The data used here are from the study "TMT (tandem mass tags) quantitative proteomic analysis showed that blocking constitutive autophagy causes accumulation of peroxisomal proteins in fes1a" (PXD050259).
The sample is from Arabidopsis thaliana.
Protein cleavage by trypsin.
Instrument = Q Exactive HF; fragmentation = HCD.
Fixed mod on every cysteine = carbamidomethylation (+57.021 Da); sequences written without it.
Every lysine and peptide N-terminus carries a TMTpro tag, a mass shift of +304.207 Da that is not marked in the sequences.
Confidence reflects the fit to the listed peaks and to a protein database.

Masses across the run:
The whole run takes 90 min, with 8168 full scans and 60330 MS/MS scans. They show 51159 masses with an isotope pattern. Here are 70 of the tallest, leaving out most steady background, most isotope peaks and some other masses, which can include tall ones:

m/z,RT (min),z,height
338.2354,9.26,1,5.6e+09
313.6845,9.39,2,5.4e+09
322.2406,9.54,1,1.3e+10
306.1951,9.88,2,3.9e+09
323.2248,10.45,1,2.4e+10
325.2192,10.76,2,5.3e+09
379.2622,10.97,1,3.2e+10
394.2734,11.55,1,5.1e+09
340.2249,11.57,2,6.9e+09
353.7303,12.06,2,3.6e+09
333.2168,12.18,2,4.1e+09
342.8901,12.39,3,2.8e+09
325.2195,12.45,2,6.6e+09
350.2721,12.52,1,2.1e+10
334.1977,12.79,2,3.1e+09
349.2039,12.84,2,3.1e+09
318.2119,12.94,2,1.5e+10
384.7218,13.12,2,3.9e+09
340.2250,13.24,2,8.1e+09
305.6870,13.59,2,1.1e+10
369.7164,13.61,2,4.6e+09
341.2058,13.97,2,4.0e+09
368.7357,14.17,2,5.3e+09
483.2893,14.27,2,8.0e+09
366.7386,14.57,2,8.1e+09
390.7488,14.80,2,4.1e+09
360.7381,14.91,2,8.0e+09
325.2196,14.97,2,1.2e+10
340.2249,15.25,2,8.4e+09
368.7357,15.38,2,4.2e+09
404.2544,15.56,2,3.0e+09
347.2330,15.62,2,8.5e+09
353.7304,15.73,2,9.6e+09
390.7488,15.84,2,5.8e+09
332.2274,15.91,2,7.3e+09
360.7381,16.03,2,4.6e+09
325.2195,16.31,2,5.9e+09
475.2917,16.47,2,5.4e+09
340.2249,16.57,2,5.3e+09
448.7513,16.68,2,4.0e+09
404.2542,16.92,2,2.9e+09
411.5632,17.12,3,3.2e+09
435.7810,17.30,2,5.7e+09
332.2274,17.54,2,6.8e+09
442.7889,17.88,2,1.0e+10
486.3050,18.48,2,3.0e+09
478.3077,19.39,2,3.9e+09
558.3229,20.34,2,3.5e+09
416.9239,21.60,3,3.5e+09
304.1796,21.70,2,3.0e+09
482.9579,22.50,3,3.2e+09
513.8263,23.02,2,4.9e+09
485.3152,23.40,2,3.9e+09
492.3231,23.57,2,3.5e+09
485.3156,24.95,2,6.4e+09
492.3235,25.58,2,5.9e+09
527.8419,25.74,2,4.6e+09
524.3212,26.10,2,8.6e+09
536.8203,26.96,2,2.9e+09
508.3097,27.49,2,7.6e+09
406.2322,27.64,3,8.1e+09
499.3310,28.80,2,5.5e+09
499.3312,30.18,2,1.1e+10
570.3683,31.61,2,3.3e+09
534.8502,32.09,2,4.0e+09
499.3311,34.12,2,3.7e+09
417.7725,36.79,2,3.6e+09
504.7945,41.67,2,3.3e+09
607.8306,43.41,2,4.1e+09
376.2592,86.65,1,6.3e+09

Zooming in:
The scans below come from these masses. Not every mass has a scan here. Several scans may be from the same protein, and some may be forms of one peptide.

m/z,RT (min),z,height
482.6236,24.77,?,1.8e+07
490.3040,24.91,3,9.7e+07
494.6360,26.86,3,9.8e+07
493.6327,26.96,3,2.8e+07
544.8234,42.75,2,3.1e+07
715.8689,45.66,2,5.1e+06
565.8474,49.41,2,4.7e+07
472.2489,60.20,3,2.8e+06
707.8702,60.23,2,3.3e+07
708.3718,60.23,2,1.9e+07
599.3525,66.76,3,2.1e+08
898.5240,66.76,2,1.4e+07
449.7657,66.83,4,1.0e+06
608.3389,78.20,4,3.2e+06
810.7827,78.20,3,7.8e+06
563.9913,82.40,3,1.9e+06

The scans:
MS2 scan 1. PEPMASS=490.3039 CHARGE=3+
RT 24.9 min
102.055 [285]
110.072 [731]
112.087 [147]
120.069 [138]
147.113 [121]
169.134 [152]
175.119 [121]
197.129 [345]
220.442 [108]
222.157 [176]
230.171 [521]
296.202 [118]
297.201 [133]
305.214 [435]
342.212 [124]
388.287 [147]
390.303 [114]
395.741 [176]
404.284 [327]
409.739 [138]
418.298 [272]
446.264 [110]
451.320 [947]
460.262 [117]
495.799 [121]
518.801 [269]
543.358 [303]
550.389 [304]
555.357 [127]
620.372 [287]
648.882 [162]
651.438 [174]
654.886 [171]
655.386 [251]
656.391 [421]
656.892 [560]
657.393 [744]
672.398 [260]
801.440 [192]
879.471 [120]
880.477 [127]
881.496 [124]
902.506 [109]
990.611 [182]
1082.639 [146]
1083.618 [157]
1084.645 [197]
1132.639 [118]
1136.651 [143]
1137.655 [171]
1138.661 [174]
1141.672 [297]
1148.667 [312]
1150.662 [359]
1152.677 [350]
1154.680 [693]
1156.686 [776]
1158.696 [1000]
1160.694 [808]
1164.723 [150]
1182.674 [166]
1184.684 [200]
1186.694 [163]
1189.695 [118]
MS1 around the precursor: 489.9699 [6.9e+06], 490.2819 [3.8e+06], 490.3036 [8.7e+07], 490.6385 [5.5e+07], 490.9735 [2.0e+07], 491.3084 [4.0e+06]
Candidates, best first:
  VREETVK - 0.98
Annotation: E immonium 102.055, R-NH3 immonium 112.087, intact tag 305.214, b1 404.284, b4^2 409.739, y5-H2O^2 446.264, y1 451.320, b5^2 460.262, b2-NH3 543.358, y2 550.389, y3 651.438, b3-NH3 672.398, b4-NH3 801.440

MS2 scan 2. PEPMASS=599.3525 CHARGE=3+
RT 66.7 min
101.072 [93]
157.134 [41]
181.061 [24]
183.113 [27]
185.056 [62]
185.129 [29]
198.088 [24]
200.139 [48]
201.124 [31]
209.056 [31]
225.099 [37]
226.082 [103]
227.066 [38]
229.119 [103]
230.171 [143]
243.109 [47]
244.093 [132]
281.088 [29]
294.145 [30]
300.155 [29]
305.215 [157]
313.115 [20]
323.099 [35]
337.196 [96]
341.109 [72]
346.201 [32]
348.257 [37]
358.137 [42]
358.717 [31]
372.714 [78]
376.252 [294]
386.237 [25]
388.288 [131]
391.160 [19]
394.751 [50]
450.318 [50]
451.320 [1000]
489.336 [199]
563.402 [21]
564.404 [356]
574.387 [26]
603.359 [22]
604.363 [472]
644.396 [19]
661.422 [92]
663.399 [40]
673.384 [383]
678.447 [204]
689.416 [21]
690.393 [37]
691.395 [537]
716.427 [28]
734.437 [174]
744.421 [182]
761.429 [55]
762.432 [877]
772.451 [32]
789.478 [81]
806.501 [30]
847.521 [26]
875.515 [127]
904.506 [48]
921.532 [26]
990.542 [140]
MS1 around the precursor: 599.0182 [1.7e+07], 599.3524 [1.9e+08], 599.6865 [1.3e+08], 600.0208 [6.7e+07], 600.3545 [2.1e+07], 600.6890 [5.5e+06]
Candidates, best first:
  ALDSALDQNLK - 0.99
Annotation: Q immonium 101.072, internal-AL-CO 157.134, internal-AL 185.129, internal-LD-CO 201.124, internal-LD 229.119, internal-QN 243.109, internal-DQ 244.093, internal-ALD 300.155, intact tag 305.215, a1 348.257, internal-DQN 358.137, b1 376.252, y1 451.320, b2 489.336, y2 564.404, b3 604.363, y3-NH3 661.422, a4 663.399, b4-H2O 673.384, y3 678.447, b4 691.395, a5 734.437, b5-H2O 744.421, b5 762.432, y4-NH3 789.478, y4 806.501, a6 847.521, b6 875.515, y5-NH3 904.506, y5 921.532, b7 990.542

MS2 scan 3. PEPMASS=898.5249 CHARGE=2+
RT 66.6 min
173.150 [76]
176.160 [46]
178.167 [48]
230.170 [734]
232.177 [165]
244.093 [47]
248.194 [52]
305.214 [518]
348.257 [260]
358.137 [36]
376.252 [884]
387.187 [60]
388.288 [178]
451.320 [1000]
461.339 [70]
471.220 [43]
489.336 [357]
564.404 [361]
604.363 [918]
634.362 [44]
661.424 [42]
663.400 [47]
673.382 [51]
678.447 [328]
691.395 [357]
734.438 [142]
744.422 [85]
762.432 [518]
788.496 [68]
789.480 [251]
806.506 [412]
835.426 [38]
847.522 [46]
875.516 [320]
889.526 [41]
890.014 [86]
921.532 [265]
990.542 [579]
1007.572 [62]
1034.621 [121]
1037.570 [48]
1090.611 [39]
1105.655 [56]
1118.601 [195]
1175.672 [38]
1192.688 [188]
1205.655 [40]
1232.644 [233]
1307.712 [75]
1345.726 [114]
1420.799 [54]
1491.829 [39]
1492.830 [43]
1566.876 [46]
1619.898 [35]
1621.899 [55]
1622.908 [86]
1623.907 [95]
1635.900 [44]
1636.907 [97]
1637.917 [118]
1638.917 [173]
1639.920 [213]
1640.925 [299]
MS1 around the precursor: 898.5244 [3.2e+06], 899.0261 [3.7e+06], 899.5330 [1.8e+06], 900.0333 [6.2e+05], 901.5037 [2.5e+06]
The same neutral mass as scan 2, in a different charge state and at about the same time. The peaks in common include scan 2's b5, b6, b7, y1, y2, y3, y4 and y5.
Candidates, best first:
  ALDSALDQNLK - 0.99
Annotation: internal-DQ 244.093, intact tag 305.214, a1 348.257, internal-DQN 358.137, b1 376.252, internal-LDSA 387.187, y1 451.320, a2 461.339, internal-LDQN 471.220, b2 489.336, y2 564.404, b3 604.363, y3-NH3 661.424, a4 663.400, b4-H2O 673.382, y3 678.447, b4 691.395, a5 734.438, b5-H2O 744.422, b5 762.432, y4-H2O 788.496, y4-NH3 789.480, y4 806.506, a6 847.522, b6 875.516, parent-H2O^2 889.526, parent-NH3^2 890.014, y5 921.532, b7 990.542, y6 1034.621, a8 1090.611, y7 1105.655, b8 1118.601, y8 1192.688, b9 1232.644, y9 1307.712, b10 1345.726, y10 1420.799

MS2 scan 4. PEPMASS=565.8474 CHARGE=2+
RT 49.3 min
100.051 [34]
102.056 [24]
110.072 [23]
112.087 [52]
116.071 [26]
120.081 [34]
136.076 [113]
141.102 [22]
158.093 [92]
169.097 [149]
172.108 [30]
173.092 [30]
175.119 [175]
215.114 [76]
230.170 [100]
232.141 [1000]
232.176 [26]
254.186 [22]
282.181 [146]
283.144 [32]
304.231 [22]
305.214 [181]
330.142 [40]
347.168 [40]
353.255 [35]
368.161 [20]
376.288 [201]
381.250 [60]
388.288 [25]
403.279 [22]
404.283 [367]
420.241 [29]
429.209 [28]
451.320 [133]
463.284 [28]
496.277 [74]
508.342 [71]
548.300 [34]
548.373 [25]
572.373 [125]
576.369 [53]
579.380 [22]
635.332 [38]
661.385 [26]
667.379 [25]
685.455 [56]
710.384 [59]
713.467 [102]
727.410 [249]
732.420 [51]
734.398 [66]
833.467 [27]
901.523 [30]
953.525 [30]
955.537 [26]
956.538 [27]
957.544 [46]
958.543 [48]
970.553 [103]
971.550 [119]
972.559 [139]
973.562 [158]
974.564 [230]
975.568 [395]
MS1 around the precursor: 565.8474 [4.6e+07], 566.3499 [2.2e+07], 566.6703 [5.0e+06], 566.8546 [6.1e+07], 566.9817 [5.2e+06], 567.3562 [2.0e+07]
Candidates, best first:
  VPAIVDGR - 0.99
Annotation: R-NH3 immonium 112.087, internal-PA-CO 141.102, y1-NH3 158.093, internal-PA 169.097, y1 175.119, y2-NH3 215.114, y2 232.141, internal-PAI 282.181, intact tag 305.214, y3-NH3 330.142, y3 347.168, a1 376.288, internal-PAIV 381.250, b1 404.283, y4-NH3 429.209, internal-PAIVD 496.277, b3 572.373, b4 685.455, y7-NH3 710.384, y7 727.410

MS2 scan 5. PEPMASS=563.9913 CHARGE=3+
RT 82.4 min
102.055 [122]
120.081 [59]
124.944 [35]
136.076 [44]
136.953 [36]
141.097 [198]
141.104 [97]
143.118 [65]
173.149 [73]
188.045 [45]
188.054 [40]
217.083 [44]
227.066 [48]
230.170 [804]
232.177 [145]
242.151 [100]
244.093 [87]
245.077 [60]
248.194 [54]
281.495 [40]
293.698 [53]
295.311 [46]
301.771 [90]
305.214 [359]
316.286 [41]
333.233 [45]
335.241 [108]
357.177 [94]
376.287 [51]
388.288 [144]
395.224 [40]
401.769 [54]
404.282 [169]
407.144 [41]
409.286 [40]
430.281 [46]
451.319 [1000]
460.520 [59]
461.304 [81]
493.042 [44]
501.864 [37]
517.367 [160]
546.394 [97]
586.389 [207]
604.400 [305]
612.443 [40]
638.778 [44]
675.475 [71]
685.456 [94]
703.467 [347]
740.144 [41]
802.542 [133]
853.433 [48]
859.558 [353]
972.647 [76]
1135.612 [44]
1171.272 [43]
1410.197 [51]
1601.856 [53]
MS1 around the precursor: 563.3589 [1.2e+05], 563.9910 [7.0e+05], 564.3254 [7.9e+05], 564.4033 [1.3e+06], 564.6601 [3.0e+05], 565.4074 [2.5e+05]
Candidates, best first: no reliable match

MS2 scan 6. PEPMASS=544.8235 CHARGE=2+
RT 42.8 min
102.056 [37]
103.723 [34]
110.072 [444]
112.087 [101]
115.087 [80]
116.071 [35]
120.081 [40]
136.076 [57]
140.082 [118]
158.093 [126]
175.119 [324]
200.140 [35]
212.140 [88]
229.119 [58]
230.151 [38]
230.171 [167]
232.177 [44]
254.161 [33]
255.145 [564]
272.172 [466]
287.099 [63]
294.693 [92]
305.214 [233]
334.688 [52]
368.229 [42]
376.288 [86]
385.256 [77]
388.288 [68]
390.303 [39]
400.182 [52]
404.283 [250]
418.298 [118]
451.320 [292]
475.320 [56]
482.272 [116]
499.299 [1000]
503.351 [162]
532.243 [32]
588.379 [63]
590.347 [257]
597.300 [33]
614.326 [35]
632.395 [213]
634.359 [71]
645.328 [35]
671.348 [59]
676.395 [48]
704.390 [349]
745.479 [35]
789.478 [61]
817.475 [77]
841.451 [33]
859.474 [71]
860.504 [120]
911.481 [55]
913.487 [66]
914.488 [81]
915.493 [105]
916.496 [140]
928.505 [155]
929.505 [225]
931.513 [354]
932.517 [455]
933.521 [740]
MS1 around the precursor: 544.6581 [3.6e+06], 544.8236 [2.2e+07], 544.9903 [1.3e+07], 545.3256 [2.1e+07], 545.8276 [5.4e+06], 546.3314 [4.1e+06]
Candidates, best first:
  LGDNLPR - 0.99
Annotation: R-NH3 immonium 112.087, y1-NH3 158.093, y1 175.119, y2-H2O 254.161, y2-NH3 255.145, y2 272.172, internal-GDN 287.099, intact tag 305.214, y3-NH3 368.229, y3 385.256, a1 390.303, internal-GDNL 400.182, b1 418.298, b2 475.320, y4-NH3 482.272, y4 499.299, b3 590.347, y5-NH3 597.300, y5 614.326, y6 671.348, a4 676.395, b4 704.390, a5 789.478, b5 817.475

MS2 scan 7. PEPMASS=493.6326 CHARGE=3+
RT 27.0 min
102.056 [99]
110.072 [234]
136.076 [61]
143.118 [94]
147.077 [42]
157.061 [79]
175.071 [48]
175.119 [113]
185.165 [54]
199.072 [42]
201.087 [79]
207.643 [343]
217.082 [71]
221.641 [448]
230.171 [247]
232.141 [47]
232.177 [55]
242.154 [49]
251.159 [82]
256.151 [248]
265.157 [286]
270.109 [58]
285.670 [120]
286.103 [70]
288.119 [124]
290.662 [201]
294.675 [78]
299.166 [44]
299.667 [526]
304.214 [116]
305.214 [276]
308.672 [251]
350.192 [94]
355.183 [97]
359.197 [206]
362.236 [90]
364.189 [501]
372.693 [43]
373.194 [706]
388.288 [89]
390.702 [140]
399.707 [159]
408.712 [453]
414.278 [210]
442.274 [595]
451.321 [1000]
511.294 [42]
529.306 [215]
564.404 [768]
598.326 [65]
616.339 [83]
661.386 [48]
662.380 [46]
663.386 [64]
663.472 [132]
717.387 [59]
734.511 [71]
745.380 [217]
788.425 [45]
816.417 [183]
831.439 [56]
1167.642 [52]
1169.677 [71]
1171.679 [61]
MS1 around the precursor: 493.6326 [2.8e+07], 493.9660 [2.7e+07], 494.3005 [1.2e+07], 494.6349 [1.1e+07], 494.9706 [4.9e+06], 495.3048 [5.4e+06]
Candidates, best first:
  HSSEAVLK - 0.99
Annotation: E immonium 102.056, H immonium 110.072, internal-SS-CO 147.077, internal-SS-H2O 157.061, internal-SS 175.071, internal-SE-H2O 199.072, internal-EA 201.087, internal-SE 217.082, b1^2 221.641, b2-H2O^2 256.151, b2^2 265.157, internal-SEA-H2O 270.109, internal-SEA 288.119, b3-H2O^2 299.667, intact tag 305.214, b3^2 308.672, b4-H2O^2 364.189, b4^2 373.194, b5-H2O^2 399.707, b5^2 408.712, a1 414.278, b1 442.274, y1 451.321, b2-H2O 511.294, b2 529.306, y2 564.404, b3-H2O 598.326, b3 616.339, y3 663.472, a4 717.387, y4 734.511, b4 745.380, a5 788.425, b5 816.417

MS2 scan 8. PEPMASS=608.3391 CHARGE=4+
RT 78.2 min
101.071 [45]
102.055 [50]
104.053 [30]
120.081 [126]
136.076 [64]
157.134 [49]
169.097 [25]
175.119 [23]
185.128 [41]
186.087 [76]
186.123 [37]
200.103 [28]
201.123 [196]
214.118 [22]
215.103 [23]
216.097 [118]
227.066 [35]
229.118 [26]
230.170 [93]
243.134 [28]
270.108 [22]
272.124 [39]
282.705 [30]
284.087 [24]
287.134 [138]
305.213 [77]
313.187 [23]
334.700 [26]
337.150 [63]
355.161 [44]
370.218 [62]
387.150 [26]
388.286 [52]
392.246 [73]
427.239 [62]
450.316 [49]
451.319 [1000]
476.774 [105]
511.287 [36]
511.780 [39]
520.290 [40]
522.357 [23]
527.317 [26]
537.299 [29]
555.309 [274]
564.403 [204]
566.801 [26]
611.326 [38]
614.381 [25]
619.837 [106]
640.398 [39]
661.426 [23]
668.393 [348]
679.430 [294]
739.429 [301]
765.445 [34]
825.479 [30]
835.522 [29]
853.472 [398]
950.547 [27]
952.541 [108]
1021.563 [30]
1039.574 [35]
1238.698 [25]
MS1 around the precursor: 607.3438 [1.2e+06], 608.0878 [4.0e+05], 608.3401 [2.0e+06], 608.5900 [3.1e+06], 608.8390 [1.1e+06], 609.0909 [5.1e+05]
Candidates, best first:
  SYLANVSQAIEDGVDIK - 0.99
Annotation: Q immonium 101.071, E immonium 102.055, Y immonium 136.076, internal-LA-CO 157.134, internal-LA 185.128, internal-AN 186.087, internal-NV-CO 186.123, internal-QA 200.103, internal-DI-CO 201.123, internal-NV 214.118, internal-VD 215.103, internal-SQ 216.097, internal-DI 229.118, internal-IE 243.134, internal-DGV 272.124, y2^2 282.705, internal-SQA 287.134, intact tag 305.213, internal-QAI 313.187, internal-DGVD 387.150, b1 392.246, y1 451.319, a2 527.317, b2-H2O 537.299, b2 555.309, y2 564.403, a3 640.398, y3-H2O 661.426, b3 668.393, y3 679.430, b4 739.429, a5 825.479, y5 835.522, b5 853.472, y6 950.547, b6 952.541, b7-H2O 1021.563, b7 1039.574

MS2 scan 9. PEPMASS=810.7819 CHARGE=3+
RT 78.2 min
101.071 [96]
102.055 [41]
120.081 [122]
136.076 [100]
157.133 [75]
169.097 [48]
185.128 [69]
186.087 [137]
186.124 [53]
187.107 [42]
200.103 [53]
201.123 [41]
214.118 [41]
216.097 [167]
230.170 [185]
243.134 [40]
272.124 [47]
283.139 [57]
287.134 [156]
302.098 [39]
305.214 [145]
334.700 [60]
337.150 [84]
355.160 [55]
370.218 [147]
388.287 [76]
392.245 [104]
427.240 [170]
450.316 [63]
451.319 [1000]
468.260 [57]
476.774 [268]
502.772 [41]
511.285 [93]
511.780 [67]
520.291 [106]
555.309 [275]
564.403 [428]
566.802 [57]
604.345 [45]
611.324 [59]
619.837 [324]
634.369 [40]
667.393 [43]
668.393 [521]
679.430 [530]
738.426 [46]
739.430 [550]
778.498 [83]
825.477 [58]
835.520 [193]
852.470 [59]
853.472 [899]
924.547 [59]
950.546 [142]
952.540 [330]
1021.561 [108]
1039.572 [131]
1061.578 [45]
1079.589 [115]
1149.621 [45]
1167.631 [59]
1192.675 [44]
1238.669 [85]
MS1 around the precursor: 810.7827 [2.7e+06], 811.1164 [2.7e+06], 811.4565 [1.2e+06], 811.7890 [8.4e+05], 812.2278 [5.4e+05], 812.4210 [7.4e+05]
Same neutral mass as scan 8, in a different charge state and at about the same time. The peaks in common include that scan's b5, b6, b7, y1, y2, y3, y5 and y6.
Candidates, best first:
  SYLANVSQAIEDGVDIK - 0.99
Annotation: Q immonium 101.071, E immonium 102.055, Y immonium 136.076, internal-LA-CO 157.133, internal-VS-H2O 169.097, internal-LA 185.128, internal-AN 186.087, internal-NV-CO 186.124, internal-VS 187.107, internal-QA 200.103, internal-NV 214.118, internal-SQ 216.097, internal-IE 243.134, internal-DGV 272.124, internal-SQA 287.134, internal-EDG 302.098, intact tag 305.214, b1 392.245, y1 451.319, b2 555.309, y2 564.403, b3 668.393, y3 679.430, b4 739.430, y4 778.498, a5 825.477, y5 835.520, b5 853.472, a6 924.547, y6 950.546, b6 952.540, b7-H2O 1021.561, b7 1039.572, y7-H2O 1061.578, y7 1079.589, b8-H2O 1149.621, b8 1167.631, y8 1192.675, b9 1238.669

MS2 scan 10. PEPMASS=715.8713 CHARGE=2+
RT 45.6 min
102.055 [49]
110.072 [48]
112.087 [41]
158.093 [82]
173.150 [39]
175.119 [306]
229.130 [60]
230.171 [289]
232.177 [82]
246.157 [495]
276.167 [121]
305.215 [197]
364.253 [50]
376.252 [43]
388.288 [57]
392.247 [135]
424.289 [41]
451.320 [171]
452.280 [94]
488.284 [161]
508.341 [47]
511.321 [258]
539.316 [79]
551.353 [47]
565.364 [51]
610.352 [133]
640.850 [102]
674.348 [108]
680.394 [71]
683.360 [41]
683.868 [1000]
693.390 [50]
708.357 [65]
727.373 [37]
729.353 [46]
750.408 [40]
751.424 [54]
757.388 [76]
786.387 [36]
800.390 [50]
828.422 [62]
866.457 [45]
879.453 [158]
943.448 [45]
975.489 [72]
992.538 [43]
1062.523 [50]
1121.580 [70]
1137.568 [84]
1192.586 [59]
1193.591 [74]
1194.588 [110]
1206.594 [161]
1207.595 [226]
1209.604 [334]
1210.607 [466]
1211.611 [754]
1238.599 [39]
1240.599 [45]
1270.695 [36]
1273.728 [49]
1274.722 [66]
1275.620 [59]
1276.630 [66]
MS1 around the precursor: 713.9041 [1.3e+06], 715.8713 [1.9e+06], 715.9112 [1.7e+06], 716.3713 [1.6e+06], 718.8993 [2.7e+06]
Candidates, best first:
  SFAM(ox)GELEAR - 0.99
Annotation: E immonium 102.055, R-NH3 immonium 112.087, y1-NH3 158.093, y1 175.119, y2-NH3 229.130, y2 246.157, intact tag 305.215, a1 364.253, b1 392.247, y4 488.284, a2 511.321, b2 539.316, b3 610.352, y6 674.348, parent-CH4SO^2 683.868, b4-CH4SO 693.390, b5-CH4SO 750.408, b4 757.388, y8-CH4SO 828.422, b6-CH4SO 879.453, b6 943.448, y9-CH4SO 975.489, b7-CH4SO 992.538, b8-CH4SO 1121.580, b9-H2O 1238.599

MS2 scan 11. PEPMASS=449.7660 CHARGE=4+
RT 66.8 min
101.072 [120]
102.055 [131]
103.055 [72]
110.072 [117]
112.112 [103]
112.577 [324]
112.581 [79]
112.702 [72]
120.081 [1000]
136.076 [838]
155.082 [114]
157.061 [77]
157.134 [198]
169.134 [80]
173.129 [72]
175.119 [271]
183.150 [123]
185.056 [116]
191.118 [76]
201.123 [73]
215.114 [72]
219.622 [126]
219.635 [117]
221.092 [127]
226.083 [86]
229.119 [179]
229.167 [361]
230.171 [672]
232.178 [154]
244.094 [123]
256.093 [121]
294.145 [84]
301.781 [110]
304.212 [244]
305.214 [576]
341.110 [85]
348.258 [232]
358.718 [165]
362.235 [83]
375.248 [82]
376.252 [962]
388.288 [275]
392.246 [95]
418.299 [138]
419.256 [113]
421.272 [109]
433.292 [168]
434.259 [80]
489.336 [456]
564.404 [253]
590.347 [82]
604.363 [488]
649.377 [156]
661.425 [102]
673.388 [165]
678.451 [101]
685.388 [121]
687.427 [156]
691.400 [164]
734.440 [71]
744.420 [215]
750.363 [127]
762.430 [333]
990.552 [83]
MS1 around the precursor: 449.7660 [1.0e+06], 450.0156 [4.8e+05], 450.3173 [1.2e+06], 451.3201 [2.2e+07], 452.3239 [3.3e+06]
The same neutral mass as scan 3, at another charge and at about the same time. Recurring here: that scan's b1, b2, b3, b4, b5, b7, y2 and y3.
Candidates, best first:
  ALDSALDQNLK - 0.99
Annotation: Q immonium 101.072, intact tag 305.214, a1 348.258, b1 376.252, b2 489.336, y2 564.404, b3 604.363, y3-NH3 661.425, b4-H2O 673.388, y3 678.451, b4 691.400, a5 734.440, b5-H2O 744.420, b5 762.430, b7 990.552

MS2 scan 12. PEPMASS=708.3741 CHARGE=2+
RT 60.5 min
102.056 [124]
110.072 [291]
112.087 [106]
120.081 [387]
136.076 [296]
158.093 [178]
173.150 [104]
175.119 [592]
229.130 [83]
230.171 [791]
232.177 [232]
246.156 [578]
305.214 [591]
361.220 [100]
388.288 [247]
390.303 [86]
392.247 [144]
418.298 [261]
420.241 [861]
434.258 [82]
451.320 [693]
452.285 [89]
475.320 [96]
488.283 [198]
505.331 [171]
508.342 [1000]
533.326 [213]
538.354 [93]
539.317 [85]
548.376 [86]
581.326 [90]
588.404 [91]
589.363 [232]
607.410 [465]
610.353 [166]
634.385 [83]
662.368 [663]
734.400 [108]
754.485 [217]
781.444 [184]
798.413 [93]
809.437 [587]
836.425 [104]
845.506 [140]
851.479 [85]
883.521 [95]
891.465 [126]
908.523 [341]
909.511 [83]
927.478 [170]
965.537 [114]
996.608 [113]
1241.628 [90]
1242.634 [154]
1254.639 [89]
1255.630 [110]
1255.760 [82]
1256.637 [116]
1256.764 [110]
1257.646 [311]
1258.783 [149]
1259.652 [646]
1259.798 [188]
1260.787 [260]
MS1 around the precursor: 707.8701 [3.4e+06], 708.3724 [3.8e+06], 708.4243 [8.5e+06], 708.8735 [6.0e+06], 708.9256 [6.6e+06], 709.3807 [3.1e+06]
Candidates, best first:
  SFAMGELEAR with an M+1 precursor - 0.99
Annotation: E immonium 102.056, R-NH3 immonium 112.087, F immonium 120.081, y1-NH3 158.093, y1 175.119, y2-NH3 229.130, y2 246.156, intact tag 305.214, b1 392.247, y4 488.283, b2 539.317, b3 610.353, b5 798.413

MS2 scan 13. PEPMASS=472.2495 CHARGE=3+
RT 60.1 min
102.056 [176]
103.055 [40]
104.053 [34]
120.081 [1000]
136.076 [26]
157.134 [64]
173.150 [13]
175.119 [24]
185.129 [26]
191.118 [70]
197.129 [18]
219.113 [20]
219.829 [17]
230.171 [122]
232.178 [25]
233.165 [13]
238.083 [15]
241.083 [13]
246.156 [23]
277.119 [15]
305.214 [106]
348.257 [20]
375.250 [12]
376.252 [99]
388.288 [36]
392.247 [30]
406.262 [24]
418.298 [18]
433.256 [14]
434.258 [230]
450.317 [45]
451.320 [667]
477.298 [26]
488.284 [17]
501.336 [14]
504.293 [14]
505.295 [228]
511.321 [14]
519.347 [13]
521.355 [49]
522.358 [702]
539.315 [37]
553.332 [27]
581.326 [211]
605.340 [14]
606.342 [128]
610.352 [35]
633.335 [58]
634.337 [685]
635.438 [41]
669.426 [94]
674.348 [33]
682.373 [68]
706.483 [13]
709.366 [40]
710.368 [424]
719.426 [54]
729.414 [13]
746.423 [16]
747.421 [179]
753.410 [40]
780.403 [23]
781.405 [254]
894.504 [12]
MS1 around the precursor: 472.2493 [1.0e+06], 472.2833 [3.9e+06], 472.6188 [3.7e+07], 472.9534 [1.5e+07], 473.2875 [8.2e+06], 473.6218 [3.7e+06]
Against scan 10, this peptide measures about 16.00 Da lighter. The peaks in common include scan 10's b1, b2, b3, y1, y2, y4 and y6.
Candidates, best first:
  SFAMGELEAR - 0.98
Annotation: E immonium 102.056, M immonium 104.053, F immonium 120.081, y1 175.119, y2 246.156, intact tag 305.214, b1 392.247, y4 488.284, a2 511.321, b2 539.315, b3 610.352, y6 674.348, b5-H2O 780.403

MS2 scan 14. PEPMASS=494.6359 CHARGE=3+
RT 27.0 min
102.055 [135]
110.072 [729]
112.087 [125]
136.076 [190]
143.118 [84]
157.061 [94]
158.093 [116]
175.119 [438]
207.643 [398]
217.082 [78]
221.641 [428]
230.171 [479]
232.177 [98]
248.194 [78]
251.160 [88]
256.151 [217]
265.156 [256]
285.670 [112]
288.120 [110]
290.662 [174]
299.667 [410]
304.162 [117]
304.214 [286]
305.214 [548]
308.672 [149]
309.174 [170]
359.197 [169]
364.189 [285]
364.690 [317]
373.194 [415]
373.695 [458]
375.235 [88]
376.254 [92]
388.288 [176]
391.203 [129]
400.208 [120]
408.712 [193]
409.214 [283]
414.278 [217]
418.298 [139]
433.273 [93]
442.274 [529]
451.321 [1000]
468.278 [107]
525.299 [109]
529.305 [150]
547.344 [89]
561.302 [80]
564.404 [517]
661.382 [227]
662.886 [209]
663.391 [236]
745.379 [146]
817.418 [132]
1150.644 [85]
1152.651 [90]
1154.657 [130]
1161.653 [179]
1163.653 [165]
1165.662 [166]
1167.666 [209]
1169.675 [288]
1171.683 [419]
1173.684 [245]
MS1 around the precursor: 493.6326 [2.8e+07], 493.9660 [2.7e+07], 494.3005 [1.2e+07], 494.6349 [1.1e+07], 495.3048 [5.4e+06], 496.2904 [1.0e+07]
Candidates, best first:
  HSSEAVLK with an M+3 precursor - 0.99
Annotation: E immonium 102.055, H immonium 110.072, b1^2 221.641, b2-H2O^2 256.151, b2^2 265.156, internal-SEA 288.120, b3-H2O^2 299.667, intact tag 305.214, b3^2 308.672, b3^2 M+1 309.174, b4-H2O^2 364.189, b4-H2O^2 M+1 364.690, b4^2 373.194, b4^2 M+1 373.695, b5^2 408.712, b5^2 M+1 409.214, a1 414.278, b1 442.274, y1 451.321, b2 529.305, y2 564.404, b4 745.379

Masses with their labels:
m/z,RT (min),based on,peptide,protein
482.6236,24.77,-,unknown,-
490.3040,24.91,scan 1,VREETVK,CLPT2
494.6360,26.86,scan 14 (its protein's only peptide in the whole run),HSSEAVLK with an M+3 precursor,At2g17695 (rests on one peptide)
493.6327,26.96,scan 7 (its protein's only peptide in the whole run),HSSEAVLK,At2g17695 (rests on one peptide)
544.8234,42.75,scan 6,LGDNLPR,BGLU42
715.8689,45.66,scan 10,SFAM(ox)GELEAR,CLPT2
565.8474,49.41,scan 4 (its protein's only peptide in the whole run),VPAIVDGR,GSTT1 (or a close relative) (rests on one peptide)
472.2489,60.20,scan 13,SFAMGELEAR,CLPT2
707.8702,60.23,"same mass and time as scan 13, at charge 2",SFAMGELEAR,CLPT2
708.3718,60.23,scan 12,SFAMGELEAR with an M+1 precursor,CLPT2
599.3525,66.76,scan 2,ALDSALDQNLK,CLPT2
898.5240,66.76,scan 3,ALDSALDQNLK,CLPT2
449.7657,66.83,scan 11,ALDSALDQNLK,CLPT2
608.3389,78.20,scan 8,SYLANVSQAIEDGVDIK,BGLU42
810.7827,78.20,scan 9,SYLANVSQAIEDGVDIK,BGLU42
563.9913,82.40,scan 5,unknown,-

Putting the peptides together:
- Scans 1, 2, 3, 10, 11, 12 and 13: 3 peptides of ATP-dependent Clp protease ATP-binding subunit CLPT2, chloroplastic (CLPT2, Q8GW78). These scans cover residues 101-110, 148-154 and 178-188 of its 241 residues.
- Scans 6, 8 and 9: 2 peptides of Beta-glucosidase 42 (BGLU42, Q9FIW4). These scans cover residues 289-295 and 416-432 of its 490 residues.